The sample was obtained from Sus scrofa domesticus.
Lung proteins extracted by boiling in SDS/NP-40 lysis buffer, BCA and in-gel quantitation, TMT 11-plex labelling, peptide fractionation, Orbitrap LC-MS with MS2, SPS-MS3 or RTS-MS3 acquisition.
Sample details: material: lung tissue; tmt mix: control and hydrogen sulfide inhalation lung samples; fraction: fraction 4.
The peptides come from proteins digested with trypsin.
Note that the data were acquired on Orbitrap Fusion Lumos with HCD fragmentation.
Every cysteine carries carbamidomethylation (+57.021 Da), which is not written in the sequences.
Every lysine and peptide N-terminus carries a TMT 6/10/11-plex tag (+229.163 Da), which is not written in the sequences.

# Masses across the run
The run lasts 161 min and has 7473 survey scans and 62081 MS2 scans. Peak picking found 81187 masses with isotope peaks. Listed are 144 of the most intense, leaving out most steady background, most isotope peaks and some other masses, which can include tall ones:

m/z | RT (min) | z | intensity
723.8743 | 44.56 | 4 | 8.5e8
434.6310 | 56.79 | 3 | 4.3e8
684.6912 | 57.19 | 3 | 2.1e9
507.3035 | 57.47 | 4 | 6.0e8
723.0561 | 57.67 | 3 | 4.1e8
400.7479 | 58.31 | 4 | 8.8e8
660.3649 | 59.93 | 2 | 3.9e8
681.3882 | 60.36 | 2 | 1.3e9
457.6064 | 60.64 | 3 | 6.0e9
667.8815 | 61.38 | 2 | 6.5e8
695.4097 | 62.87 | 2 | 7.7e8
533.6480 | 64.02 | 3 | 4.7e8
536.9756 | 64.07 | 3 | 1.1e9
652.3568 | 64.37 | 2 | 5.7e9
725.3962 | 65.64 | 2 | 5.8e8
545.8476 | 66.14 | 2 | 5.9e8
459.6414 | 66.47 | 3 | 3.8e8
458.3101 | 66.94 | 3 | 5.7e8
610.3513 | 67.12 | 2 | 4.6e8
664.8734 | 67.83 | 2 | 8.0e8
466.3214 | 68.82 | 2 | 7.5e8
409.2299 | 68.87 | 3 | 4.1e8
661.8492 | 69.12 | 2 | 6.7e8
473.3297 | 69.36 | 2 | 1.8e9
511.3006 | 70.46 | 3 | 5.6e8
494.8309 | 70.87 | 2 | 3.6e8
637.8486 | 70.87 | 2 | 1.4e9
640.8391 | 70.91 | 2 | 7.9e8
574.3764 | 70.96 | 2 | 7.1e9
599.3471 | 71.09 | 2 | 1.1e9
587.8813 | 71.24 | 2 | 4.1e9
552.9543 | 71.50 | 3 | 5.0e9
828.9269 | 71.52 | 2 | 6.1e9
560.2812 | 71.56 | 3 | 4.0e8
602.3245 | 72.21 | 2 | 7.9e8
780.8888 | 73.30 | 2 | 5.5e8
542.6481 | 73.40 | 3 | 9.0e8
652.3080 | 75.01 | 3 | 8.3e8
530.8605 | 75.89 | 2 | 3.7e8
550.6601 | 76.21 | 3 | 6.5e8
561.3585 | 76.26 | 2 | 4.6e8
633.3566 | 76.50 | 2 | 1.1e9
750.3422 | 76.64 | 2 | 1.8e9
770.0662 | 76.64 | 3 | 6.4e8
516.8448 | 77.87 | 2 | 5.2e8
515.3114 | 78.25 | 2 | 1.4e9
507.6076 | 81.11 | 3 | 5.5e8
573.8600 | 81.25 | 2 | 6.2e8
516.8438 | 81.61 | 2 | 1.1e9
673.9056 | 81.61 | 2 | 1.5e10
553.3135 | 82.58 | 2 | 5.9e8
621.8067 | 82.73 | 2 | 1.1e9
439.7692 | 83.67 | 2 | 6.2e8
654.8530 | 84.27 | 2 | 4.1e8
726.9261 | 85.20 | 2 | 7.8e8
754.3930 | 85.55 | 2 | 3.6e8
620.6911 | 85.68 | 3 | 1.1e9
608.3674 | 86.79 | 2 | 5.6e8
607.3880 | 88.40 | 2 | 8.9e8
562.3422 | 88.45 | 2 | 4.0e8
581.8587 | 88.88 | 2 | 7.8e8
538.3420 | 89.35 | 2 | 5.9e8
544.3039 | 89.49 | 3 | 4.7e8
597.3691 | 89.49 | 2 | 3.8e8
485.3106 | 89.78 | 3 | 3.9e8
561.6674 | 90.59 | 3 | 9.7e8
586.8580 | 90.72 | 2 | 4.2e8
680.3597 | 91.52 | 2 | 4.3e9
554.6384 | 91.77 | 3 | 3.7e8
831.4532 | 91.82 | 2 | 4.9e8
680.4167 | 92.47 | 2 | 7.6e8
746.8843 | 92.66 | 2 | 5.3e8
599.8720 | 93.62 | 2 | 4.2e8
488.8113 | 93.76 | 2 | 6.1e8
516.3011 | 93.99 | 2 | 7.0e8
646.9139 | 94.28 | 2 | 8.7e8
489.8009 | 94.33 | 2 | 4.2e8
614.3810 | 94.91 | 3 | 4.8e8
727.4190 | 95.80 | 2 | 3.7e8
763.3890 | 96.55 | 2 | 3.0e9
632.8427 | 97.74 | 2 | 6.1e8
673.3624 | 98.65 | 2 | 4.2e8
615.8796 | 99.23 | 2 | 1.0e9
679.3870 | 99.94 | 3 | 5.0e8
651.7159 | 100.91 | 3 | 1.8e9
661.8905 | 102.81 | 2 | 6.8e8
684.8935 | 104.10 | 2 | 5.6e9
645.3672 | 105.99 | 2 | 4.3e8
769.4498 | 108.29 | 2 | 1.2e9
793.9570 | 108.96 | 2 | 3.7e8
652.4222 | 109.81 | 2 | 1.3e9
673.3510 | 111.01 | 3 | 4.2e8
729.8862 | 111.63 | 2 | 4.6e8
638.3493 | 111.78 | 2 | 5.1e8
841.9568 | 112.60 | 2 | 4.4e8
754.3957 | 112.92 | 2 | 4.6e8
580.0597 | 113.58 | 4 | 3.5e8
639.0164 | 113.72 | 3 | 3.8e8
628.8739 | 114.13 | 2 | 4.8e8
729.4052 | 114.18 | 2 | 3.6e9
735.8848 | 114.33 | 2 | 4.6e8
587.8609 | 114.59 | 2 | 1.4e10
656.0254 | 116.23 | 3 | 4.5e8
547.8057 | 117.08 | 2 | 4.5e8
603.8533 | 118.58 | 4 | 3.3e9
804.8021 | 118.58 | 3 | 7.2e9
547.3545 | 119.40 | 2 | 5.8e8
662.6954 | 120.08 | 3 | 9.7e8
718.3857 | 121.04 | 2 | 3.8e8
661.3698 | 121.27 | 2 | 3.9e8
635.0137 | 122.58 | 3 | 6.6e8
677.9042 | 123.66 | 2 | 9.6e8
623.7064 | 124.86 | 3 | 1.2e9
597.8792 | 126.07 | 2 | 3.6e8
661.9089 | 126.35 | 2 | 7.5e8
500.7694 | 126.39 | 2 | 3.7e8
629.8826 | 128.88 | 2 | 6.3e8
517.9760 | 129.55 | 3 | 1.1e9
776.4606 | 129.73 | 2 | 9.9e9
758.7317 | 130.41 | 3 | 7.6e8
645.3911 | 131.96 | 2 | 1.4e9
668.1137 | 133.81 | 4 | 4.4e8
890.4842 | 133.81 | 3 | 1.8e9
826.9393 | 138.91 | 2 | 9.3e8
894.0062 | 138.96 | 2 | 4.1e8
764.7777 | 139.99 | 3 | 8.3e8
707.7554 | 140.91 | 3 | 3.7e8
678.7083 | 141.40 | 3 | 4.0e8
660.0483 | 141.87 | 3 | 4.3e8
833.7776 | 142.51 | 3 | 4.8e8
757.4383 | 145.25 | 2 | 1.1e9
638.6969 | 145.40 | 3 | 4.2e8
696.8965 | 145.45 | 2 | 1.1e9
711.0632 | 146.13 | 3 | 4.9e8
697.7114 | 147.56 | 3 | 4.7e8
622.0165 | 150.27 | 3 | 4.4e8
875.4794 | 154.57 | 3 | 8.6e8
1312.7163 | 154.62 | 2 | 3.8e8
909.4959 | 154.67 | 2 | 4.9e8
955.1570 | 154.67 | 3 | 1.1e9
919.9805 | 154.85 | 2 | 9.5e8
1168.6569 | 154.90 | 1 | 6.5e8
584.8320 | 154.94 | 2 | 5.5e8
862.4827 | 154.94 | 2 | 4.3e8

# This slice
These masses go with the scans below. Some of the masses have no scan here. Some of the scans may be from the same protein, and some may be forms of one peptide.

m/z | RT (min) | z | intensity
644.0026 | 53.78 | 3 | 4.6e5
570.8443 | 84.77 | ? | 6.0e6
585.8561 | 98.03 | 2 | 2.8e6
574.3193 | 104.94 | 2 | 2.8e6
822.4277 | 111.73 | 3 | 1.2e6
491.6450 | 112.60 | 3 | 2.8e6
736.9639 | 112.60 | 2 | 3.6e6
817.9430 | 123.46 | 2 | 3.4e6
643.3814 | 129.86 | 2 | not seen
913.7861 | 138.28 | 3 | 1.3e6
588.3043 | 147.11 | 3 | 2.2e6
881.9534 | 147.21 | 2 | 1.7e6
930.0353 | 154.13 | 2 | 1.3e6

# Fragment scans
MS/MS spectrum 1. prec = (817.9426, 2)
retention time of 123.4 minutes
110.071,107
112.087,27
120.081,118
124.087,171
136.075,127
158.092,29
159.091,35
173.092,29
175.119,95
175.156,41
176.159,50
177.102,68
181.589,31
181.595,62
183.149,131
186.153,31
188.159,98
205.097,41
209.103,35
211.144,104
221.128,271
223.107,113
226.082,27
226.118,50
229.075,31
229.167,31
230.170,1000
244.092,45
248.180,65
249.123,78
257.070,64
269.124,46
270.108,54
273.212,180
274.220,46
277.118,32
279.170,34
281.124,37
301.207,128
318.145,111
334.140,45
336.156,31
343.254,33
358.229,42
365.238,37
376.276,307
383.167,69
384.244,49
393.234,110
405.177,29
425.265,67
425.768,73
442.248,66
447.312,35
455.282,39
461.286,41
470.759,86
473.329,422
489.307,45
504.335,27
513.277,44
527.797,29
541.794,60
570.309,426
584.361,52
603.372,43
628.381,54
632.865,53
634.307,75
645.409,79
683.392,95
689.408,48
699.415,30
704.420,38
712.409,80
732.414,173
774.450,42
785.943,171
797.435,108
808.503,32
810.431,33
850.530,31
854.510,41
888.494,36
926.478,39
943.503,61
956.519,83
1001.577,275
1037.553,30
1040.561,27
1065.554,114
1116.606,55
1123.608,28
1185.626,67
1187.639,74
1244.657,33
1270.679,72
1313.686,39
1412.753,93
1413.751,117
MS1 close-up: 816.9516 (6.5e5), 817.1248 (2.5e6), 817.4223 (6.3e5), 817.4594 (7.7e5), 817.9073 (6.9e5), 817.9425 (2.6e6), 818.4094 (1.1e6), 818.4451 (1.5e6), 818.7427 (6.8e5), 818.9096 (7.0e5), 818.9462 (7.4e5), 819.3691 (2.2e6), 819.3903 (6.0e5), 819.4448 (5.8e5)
Assigned peaks:
whole tag: 230.170
b4-CH4SO: 570.309
y8: 1001.577
a1: 273.212
precursor-CH4SO 2+: 785.943
b1: 301.207
immonium F: 120.081
b6-CH4SO: 797.435
b5-CH4SO: 683.392
y5: 645.409
b4: 634.307
y10: 1187.639
y11-CH4SO: 1270.679
y9: 1116.606
y5-NH3: 628.381
b2-CH4SO: 384.244
y4: 489.307
y6: 774.450
b3-CH4SO: 455.282
b7-CH4SO: 926.478
y7: 888.494
y2: 279.170
immonium R-NH3: 112.087
Possible sequences:
  AM[Oxidation]ADINERPIIF 90%
Protein: Malic enzyme (A0A8D1Z6X9)

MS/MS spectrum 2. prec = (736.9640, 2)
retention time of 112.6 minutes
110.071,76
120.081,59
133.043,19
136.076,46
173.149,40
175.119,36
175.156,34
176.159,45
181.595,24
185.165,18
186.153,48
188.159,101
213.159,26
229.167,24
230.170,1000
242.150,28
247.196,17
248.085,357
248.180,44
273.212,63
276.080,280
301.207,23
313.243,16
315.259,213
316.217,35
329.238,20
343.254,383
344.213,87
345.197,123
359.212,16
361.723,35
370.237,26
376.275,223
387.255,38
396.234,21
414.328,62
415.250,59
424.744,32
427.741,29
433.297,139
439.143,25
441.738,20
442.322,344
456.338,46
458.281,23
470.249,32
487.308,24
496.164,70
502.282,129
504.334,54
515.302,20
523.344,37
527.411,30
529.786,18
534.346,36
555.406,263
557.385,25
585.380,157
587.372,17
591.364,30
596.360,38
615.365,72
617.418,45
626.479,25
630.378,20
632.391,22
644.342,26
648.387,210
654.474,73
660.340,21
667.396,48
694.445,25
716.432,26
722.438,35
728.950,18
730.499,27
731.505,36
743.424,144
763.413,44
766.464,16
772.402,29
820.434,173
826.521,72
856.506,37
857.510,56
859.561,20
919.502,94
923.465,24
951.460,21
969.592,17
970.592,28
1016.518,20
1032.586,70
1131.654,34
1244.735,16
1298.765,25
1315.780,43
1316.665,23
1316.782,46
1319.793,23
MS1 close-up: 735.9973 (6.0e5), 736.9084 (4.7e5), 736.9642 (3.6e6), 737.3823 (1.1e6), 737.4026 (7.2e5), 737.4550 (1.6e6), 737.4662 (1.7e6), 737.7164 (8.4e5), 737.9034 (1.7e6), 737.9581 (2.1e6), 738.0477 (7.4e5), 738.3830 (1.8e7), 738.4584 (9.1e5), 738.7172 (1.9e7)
Assigned peaks:
whole tag: 230.170
y1: 376.275
b5: 743.424
b3: 502.282
b1: 344.213
b4: 615.365
b2: 415.250
y2: 504.334
y3: 617.418
a2: 387.255
b6: 856.506
a1: 316.217
y4: 730.499
y2-NH3: 487.308
a4: 587.372
b7: 969.592
Possible sequences:
  NASLQLLQK 90%
Protein: Pleckstrin homology-like domain family B member 1 (A0A8D0N9V3)
Likely interfering peptide: LIEHCGFQDDVAYGK/3 at m/z 737.38, with y2 433.297, b2 456.338, b3 585.380, y3 596.360, y4 667.396, b4 722.438, y5 766.464

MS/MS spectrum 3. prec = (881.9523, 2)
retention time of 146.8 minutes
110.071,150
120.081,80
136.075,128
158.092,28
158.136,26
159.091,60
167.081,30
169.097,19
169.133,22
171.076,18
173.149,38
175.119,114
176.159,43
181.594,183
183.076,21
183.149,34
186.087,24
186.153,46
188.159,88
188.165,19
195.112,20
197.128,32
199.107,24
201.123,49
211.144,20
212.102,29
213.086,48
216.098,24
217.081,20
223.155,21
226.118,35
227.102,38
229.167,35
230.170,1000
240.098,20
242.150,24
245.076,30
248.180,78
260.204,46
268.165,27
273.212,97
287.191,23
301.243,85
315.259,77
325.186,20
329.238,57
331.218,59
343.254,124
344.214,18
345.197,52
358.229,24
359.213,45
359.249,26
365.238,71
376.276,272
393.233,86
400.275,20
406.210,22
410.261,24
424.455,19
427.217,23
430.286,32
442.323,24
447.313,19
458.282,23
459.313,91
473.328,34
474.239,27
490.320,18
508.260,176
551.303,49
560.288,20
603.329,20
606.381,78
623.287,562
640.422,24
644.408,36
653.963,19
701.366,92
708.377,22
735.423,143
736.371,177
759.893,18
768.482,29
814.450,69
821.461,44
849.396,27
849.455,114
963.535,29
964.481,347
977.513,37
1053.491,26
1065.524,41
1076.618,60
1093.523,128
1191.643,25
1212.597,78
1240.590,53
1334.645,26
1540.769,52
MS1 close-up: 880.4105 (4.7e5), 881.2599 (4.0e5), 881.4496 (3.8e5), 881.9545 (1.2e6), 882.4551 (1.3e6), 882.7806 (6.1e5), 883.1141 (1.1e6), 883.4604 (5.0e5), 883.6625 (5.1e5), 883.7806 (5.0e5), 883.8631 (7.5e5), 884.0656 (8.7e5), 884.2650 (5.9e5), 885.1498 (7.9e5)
Assigned peaks:
whole tag: 230.170
b3: 623.287
b6: 964.481
y1: 376.276
b4: 736.371
b2: 508.260
y4-CH4SO: 735.423
b7: 1093.523
immonium Y: 136.075
b5: 849.455
y2-CH4SO: 459.313
b1: 393.233
immonium F: 120.081
a8: 1212.597
y3-CH4SO: 606.381
a1: 365.238
y7-CH4SO: 1076.618
b8: 1240.590
a5: 821.461
a7: 1065.524
y6-CH4SO: 963.535
y1-NH3: 359.249
y8-CH4SO: 1191.643
a4: 708.377
Possible sequences:
  YDDLIDEFM[Oxidation]K 99%
Protein: Malic enzyme (A0A8D1Z6X9)

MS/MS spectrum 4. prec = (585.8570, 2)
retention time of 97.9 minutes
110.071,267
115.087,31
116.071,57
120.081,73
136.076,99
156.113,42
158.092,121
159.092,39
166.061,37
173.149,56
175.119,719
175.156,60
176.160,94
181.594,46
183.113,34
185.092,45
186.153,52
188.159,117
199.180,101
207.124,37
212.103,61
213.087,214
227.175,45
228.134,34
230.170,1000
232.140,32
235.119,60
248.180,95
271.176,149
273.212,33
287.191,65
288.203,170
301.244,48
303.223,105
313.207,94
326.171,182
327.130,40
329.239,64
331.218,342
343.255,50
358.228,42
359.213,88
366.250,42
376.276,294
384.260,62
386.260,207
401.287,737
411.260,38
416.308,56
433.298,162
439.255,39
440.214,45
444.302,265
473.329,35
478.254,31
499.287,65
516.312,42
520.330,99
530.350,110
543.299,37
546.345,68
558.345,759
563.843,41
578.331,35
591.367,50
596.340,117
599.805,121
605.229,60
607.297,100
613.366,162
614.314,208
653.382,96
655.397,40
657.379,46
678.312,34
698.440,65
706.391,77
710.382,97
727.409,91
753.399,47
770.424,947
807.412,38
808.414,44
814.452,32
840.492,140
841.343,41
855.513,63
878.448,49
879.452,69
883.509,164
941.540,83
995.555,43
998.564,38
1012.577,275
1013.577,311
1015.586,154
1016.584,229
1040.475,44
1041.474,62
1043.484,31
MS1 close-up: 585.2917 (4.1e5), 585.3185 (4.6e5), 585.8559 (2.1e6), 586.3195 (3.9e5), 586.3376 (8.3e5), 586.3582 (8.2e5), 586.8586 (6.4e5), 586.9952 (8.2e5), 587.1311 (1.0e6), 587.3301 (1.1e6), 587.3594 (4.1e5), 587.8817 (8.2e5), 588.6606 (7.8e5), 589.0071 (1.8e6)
Assigned peaks: nothing assigned
Possible sequences: unassigned

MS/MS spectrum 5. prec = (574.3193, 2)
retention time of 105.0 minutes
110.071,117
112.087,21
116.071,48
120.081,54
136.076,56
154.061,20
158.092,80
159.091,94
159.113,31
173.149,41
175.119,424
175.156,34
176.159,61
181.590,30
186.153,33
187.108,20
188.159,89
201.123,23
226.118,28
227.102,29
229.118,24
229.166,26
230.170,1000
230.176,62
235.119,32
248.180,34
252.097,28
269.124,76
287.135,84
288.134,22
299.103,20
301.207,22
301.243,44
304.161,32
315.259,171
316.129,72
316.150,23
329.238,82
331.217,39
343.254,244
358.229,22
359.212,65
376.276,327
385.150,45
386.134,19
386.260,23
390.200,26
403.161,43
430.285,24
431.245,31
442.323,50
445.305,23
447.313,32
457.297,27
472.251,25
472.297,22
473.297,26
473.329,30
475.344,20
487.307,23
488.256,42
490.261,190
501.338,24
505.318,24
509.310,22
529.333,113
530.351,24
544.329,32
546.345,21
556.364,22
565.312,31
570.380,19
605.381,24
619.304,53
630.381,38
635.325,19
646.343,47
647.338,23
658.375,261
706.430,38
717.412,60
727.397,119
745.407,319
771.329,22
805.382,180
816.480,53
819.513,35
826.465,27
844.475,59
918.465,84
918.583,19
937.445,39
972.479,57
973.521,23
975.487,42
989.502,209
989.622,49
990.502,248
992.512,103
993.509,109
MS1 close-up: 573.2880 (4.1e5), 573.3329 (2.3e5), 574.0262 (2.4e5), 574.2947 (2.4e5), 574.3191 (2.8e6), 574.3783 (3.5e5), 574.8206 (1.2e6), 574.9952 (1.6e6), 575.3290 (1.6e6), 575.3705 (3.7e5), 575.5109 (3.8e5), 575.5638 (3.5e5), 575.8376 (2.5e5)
Assigned peaks:
whole tag: 230.170
y1: 175.119
b4: 745.407
b3: 658.375
b1: 343.254
y4: 490.261
y6: 805.382
a1: 315.259
b4-H2O: 727.397
b2: 529.333
immonium W: 159.091
y2-NH3: 287.135
y1-NH3: 158.092
a4: 717.412
b5: 844.475
y5: 619.304
a5: 816.480
internal-WES-H2O: 385.150
internal-WES: 403.161
a3: 630.381
y2: 304.161
precursor-H2O 2+: 565.312
b5-H2O: 826.465
y4-H2O: 472.251
a2: 501.338
internal-ESV: 316.150
b6: 973.521
immonium R-NH3: 112.087
Possible sequences:
  LWESVER 99%
Protein: Pleckstrin homology-like domain family B member 1 (A0A8D0N9V3)

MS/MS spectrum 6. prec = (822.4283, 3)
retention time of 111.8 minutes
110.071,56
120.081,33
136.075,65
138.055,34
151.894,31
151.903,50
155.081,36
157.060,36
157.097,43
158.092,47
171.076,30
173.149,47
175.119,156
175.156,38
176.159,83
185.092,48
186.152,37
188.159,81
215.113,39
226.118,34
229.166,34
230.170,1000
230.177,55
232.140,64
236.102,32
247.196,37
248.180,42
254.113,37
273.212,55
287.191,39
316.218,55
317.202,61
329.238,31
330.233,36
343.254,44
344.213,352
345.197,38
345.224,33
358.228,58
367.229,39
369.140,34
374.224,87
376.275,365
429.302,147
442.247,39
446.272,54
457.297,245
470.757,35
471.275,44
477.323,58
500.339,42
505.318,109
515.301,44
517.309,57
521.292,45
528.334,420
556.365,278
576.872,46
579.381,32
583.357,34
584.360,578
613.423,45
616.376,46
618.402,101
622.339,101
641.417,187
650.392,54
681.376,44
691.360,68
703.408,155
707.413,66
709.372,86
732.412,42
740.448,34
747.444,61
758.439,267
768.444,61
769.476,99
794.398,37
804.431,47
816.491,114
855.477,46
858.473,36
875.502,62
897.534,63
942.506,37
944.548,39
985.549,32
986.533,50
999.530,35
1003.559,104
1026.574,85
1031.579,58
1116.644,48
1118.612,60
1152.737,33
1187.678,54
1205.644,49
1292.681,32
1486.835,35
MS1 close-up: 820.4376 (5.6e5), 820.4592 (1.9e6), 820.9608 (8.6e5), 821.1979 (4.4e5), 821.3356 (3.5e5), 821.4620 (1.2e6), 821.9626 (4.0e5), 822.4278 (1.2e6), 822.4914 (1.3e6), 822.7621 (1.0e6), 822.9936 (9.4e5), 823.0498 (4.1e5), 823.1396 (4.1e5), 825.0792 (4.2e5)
Assigned peaks:
whole tag: 230.170
b4: 584.360
a4: 556.365
y1: 175.119
y7: 703.408
y8: 816.491
b2: 374.224
y2: 232.140
b1: 317.202
b6: 768.444
y11: 1118.612
y10: 1031.579
y5: 517.309
y4: 446.272
y12: 1205.644
y1-NH3: 158.092
b7: 855.477
y6: 616.376
b3: 471.275
y9: 944.548
y2-NH3: 215.113
b8: 942.506
b9: 999.530
a6: 740.448
y3: 345.224
y13: 1292.681
Possible sequences:
  SGPLPSSSGSSSSSSQLSVATLGR 99%
Protein: Pleckstrin homology-like domain family B member 1 (A0A8D0N9V3)
Likely interfering peptide: NIAIQQELEK/2 at m/z 822.49, with y1 376.275, b2 457.297, y2 505.318, b3 528.334, y3 618.402, b4 641.417, y4 747.444, b5 769.476, y5 875.502, b6 897.534, y6 1003.559, b7 1026.574, y7 1116.644, y8 1187.678

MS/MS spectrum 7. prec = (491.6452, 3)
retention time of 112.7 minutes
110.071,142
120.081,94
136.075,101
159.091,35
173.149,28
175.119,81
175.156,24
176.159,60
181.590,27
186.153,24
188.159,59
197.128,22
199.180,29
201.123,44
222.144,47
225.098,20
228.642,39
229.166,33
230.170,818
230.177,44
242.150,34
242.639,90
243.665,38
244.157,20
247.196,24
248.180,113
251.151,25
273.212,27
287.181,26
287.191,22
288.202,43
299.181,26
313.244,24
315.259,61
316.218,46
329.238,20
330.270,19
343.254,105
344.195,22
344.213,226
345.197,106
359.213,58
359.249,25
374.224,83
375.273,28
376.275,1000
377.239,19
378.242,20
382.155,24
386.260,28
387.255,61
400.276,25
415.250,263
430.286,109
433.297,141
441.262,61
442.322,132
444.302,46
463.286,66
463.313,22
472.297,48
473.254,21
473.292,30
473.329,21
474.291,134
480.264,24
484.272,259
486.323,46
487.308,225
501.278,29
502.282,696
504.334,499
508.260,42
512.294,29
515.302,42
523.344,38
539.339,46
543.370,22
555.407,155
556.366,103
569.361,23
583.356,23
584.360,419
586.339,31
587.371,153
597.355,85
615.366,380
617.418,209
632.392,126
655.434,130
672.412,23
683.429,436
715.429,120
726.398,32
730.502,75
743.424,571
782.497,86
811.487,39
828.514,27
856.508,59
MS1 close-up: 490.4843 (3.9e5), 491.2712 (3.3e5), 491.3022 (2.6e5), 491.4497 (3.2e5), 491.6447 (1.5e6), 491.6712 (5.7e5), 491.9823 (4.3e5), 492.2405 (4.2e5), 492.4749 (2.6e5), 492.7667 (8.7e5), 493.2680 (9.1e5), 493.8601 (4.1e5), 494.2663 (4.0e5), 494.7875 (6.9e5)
The same neutral mass as scan 2, at another charge and at about the same time. Shared peaks include that scan's b3, b4, b5, b6, y1, y2, y3 and y4.
Assigned peaks:
y1: 376.275
whole tag: 230.170
b3: 502.282
b5: 743.424
y2: 504.334
b4: 615.366
b2: 415.250
b3-H2O: 484.272
b1: 344.213
y2-NH3: 487.308
y3: 617.418
a4: 587.371
a3: 474.291
a5: 715.429
b4-H2O: 597.355
y4: 730.502
a2: 387.255
b6: 856.508
a1: 316.218
y6 2+: 486.323
internal-SL: 201.123
internal-LQ: 242.150
b5-NH3: 726.398
a6: 828.514
y1-NH3: 359.249
y2-NH3 2+: 244.157
Possible sequences:
  NASLQLLQK 99%
Protein: Pleckstrin homology-like domain family B member 1 (A0A8D0N9V3)

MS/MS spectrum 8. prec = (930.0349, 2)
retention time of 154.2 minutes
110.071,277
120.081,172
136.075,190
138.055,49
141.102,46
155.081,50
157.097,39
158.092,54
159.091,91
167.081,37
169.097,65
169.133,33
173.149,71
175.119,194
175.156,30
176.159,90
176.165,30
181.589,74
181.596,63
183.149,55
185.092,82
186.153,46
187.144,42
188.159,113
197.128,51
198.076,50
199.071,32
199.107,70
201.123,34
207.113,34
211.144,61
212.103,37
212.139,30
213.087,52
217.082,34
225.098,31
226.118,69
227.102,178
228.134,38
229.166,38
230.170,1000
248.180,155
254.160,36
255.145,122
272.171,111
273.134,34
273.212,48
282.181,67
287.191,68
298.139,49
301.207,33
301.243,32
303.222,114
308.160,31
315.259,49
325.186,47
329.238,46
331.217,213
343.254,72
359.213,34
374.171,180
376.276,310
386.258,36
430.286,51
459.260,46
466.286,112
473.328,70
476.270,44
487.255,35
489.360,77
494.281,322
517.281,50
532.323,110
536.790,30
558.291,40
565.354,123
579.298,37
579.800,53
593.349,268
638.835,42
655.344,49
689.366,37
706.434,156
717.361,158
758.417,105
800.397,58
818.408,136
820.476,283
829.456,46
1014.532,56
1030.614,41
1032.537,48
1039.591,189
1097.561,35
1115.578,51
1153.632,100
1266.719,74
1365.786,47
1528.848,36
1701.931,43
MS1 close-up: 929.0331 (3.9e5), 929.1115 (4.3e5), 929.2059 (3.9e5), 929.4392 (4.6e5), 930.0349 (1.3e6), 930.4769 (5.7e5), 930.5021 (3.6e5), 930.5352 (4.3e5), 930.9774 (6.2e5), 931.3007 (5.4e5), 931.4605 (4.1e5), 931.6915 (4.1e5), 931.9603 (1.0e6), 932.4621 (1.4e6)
Assigned peaks:
whole tag: 230.170
b2: 494.281
b5: 820.476
b3: 593.349
b1: 331.217
y1: 175.119
immonium Y: 136.075
y9: 1039.591
internal-PEF: 374.171
immonium F: 120.081
b4: 706.434
a3: 565.354
y2-NH3: 255.145
a1: 303.222
a2: 466.286
y2: 272.171
y4: 532.323
y6: 758.417
y10: 1153.632
y11: 1266.719
internal-PLA: 282.181
y1-NH3: 158.092
internal-PLAPEF: 655.344
internal-APE: 298.139
internal-LNP: 325.186
y12: 1365.786
y7: 829.456
b2-H2O: 476.270
b7: 1030.614
y2-H2O: 254.160
y13: 1528.848
internal-PEFI: 487.255
Possible sequences:
  TYVLNPLAPEFIPR 99%
Protein: Probable helicase with zinc finger domain (HELZ, A0A8D0X739)

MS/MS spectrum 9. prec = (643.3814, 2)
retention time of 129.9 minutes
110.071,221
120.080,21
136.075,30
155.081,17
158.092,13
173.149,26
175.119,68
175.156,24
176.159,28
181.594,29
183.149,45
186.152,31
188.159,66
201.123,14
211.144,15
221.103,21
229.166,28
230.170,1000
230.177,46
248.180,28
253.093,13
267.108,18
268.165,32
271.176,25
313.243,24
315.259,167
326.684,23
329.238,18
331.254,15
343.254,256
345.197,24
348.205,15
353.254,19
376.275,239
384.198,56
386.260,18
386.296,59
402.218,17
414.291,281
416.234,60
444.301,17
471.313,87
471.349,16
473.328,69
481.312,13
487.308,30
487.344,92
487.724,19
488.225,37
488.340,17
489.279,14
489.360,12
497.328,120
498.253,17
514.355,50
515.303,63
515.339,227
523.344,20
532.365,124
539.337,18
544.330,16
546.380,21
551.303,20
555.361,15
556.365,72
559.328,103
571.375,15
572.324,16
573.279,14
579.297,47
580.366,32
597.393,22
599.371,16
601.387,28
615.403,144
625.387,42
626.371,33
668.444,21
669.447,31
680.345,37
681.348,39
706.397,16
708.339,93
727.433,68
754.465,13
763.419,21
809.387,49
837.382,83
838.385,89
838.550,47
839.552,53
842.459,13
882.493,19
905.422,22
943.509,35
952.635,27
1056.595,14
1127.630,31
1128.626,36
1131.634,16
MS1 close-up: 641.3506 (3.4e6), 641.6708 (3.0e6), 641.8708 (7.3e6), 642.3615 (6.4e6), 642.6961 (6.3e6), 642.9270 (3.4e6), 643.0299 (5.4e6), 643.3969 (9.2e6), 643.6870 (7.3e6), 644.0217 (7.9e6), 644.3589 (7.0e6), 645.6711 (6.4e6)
Assigned peaks:
whole tag: 230.170
b1: 343.254
y1: 376.275
a1: 315.259
b3: 559.328
y4: 727.433
y6: 943.509
y3: 580.366
immonium F: 120.080
b5: 763.419
y2: 523.344
b2: 444.301
b4: 706.397
y5: 842.459
Possible sequences:
  ITDFGFK 99%
Protein: MOB kinase activator 2 (MOB2, A0A8D1DSF3)
Likely interfering peptide: GEYEEHLGILGPIIR/3 at m/z 642.36, with y1 175.119, b2 416.234, y5 555.361, b3 579.297, y6 668.444, b4 708.339, b5 837.382, y8 838.550

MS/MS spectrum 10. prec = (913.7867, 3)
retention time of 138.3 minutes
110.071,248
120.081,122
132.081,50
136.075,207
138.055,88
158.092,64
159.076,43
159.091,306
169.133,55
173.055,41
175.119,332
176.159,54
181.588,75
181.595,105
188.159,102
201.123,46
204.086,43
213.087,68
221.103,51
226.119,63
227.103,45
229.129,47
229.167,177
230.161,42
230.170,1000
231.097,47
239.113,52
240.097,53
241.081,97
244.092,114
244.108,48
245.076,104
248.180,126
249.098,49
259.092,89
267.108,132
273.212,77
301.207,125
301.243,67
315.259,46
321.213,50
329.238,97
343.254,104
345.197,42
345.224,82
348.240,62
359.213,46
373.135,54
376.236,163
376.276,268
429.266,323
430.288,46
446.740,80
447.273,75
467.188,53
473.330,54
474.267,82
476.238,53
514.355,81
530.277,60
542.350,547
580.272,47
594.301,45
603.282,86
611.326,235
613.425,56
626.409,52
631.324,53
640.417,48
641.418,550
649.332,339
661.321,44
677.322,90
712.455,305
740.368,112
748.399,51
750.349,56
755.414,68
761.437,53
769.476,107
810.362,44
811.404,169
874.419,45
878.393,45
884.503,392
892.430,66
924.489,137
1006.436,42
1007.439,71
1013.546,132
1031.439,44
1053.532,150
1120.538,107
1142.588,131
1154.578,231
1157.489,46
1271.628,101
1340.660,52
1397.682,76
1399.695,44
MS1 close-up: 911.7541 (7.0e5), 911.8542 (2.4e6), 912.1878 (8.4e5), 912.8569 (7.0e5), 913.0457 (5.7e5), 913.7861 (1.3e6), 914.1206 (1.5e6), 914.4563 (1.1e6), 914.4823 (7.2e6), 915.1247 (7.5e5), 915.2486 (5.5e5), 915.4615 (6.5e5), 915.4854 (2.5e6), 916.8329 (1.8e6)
Assigned peaks:
whole tag: 230.170
b4: 641.418
b3: 542.350
b7: 884.503
y1: 175.119
b2: 429.266
immonium W: 159.091
b5: 712.455
immonium H: 110.071
y5: 611.326
y10: 1154.578
y7: 811.404
y9: 1053.532
y8: 924.489
b8: 1013.546
internal-EH: 267.108
b9: 1142.588
b1: 301.207
internal-AGD: 244.092
y6: 740.368
b6: 769.476
internal-DE: 245.076
b10: 1271.628
internal-EE-H2O: 241.081
internal-EE: 259.092
y4: 474.267
y3: 345.224
a3: 514.355
a1: 273.212
y12: 1397.682
internal-TE-H2O: 213.087
y1-NH3: 158.092
a4: 613.425
internal-AGDE: 373.135
internal-AEHE: 467.188
internal-EH-CO: 239.113
y11: 1340.660
internal-EH-H2O: 249.098
internal-GW: 244.108
internal-TE: 231.097
y2-NH3: 229.129
y5-NH3: 594.301
b12: 1399.695
internal-GD: 173.055
Possible sequences:
  AQLVAGDEEEAGWTELAEHEVAR 99%
Protein: Hermansky-Pudlak syndrome 6 protein homolog (HPS6, A0A8D0VMF5)

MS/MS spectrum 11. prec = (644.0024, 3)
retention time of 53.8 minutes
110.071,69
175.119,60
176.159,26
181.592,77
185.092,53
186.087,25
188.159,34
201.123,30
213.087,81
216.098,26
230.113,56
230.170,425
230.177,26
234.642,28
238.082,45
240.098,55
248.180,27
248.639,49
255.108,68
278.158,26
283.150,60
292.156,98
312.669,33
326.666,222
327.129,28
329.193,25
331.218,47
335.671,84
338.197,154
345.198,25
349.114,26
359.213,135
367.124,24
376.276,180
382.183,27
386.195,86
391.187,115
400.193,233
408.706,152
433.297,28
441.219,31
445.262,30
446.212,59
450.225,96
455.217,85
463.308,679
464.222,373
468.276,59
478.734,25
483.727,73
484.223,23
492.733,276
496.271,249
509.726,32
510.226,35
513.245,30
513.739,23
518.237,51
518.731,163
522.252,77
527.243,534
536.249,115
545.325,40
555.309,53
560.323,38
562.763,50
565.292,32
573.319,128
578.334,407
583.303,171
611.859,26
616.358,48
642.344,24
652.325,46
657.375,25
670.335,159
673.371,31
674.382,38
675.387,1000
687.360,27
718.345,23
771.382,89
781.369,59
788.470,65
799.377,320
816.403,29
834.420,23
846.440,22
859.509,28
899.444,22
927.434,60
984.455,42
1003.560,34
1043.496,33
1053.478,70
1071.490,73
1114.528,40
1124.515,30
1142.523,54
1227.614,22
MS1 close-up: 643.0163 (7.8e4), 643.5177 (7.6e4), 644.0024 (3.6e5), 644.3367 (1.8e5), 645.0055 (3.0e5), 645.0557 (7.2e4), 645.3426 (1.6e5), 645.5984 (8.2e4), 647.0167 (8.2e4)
Assigned peaks:
y4: 675.387
y2: 463.308
b8-H2O 2+: 527.243
whole tag: 230.170
y3: 578.334
b6 2+: 464.222
b5: 799.377
b7 2+: 492.733
b2: 496.271
b5 2+: 400.193
b4-H2O 2+: 326.666
y1: 376.276
b3: 583.303
b4: 670.335
y4 2+: 338.197
b1: 359.213
b5-H2O 2+: 391.187
b8 2+: 536.249
b3 2+: 292.156
a5: 771.382
b6-H2O 2+: 455.217
b4 2+: 335.671
internal-PD: 213.087
b7-H2O 2+: 483.727
b8: 1071.490
b8-H2O: 1053.478
immonium H: 110.071
y5: 788.470
b3-H2O 2+: 283.150
b6: 927.434
a2: 468.276
b5-H2O: 781.369
b9: 1142.523
internal-PD-CO: 185.092
a3: 555.309
b9-H2O 2+: 562.763
b2 2+: 248.639
a1: 331.218
b4-H2O: 652.325
b7: 984.455
a9: 1114.528
y3-H2O: 560.323
y8: 1003.560
a8: 1043.496
b3-H2O: 565.292
b9-H2O: 1124.515
y6: 859.509
internal-GSA: 216.098
y4-H2O 2+: 329.193
y4-H2O: 657.375
internal-QG: 186.087
a4: 642.344
b7-NH3 2+: 484.223
a6: 899.444
Possible sequences:
  EHSSEQGSALPDSK 99%
Protein: WW domain binding protein 1 like (WBP1L, A0A4X1TTH0)

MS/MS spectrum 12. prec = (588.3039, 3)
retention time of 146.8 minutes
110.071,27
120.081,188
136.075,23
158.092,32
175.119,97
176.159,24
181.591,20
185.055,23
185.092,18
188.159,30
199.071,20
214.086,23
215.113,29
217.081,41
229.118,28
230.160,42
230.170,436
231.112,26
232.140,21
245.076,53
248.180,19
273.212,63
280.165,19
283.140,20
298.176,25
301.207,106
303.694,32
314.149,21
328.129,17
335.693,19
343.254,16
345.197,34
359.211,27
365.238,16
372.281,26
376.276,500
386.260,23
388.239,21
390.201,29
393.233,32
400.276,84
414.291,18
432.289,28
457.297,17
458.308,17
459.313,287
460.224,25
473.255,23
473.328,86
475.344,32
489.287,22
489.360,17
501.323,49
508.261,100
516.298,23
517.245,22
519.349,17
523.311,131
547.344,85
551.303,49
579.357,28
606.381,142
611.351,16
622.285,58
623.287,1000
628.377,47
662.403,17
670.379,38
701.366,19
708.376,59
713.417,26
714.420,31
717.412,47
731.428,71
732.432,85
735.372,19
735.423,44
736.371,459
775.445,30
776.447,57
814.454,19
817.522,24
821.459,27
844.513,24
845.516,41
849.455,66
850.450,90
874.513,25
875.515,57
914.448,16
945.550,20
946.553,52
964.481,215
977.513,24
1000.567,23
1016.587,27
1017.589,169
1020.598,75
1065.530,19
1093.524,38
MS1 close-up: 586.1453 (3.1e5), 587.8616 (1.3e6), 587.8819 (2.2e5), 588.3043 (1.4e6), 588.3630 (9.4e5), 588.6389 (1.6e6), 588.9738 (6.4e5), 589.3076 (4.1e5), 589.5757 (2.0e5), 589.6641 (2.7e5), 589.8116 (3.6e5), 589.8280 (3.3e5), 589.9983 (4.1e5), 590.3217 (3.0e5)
Same neutral mass as scan 3, at another charge and at about the same time. Recurring here: that scan's b1, b2, b3, b4, b5, b6, b7 and y1.
Assigned peaks:
b3: 623.287
y1: 376.276
b4: 736.371
whole tag: 230.170
y2-CH4SO: 459.313
b6: 964.481
immonium F: 120.081
y3-CH4SO: 606.381
y2: 523.311
b2: 508.261
y5-CH4SO: 850.450
b5: 849.455
a4: 708.376
internal-DE: 245.076
y4-CH4SO: 735.423
internal-DE-CO: 217.081
y3: 670.379
b7: 1093.524
y3-CH4SO 2+: 303.694
b1: 393.233
internal-DL: 229.118
a5: 821.459
immonium Y: 136.075
y3 2+: 335.693
a7: 1065.530
y5: 914.448
a1: 365.238
Possible sequences:
  YDDLIDEFM[Oxidation]K 99%
Protein: Malic enzyme (A0A8D1Z6X9)

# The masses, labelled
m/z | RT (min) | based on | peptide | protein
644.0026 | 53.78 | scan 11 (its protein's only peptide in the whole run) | EHSSEQGSALPDSK | WBP1L (rests on one peptide)
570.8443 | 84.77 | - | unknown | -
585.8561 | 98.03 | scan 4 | unknown | -
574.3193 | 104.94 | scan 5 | LWESVER | Pleckstrin homology-like domain family B member 1 (A0A8D0N9V3)
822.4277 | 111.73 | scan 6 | SGPLPSSSGSSSSSSQLSVATLGR | Pleckstrin homology-like domain family B member 1 (A0A8D0N9V3)
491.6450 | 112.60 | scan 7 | NASLQLLQK | Pleckstrin homology-like domain family B member 1 (A0A8D0N9V3)
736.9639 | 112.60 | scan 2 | NASLQLLQK | Pleckstrin homology-like domain family B member 1 (A0A8D0N9V3)
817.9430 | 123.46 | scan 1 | AM[Oxidation]ADINERPIIF | Malic enzyme (A0A8D1Z6X9)
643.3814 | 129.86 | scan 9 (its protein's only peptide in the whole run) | ITDFGFK | MOB2 (rests on one peptide)
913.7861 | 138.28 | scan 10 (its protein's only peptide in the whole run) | AQLVAGDEEEAGWTELAEHEVAR | HPS6 (rests on one peptide)
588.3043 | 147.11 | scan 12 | YDDLIDEFM[Oxidation]K | Malic enzyme (A0A8D1Z6X9)
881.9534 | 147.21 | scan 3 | YDDLIDEFM[Oxidation]K | Malic enzyme (A0A8D1Z6X9)
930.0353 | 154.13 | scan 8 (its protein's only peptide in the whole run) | TYVLNPLAPEFIPR | HELZ (rests on one peptide)

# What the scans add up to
- Scans 1, 3 and 12: 2 peptides of Malic enzyme (A0A8D1Z6X9). These scans cover residues 325-334 and 500-511 of its 678 residues.
- Scans 2, 5, 6 and 7: 3 peptides of Pleckstrin homology-like domain family B member 1 (A0A8D0N9V3). These scans cover residues 679-685, 921-929 and 1083-1106 of its 1487 residues.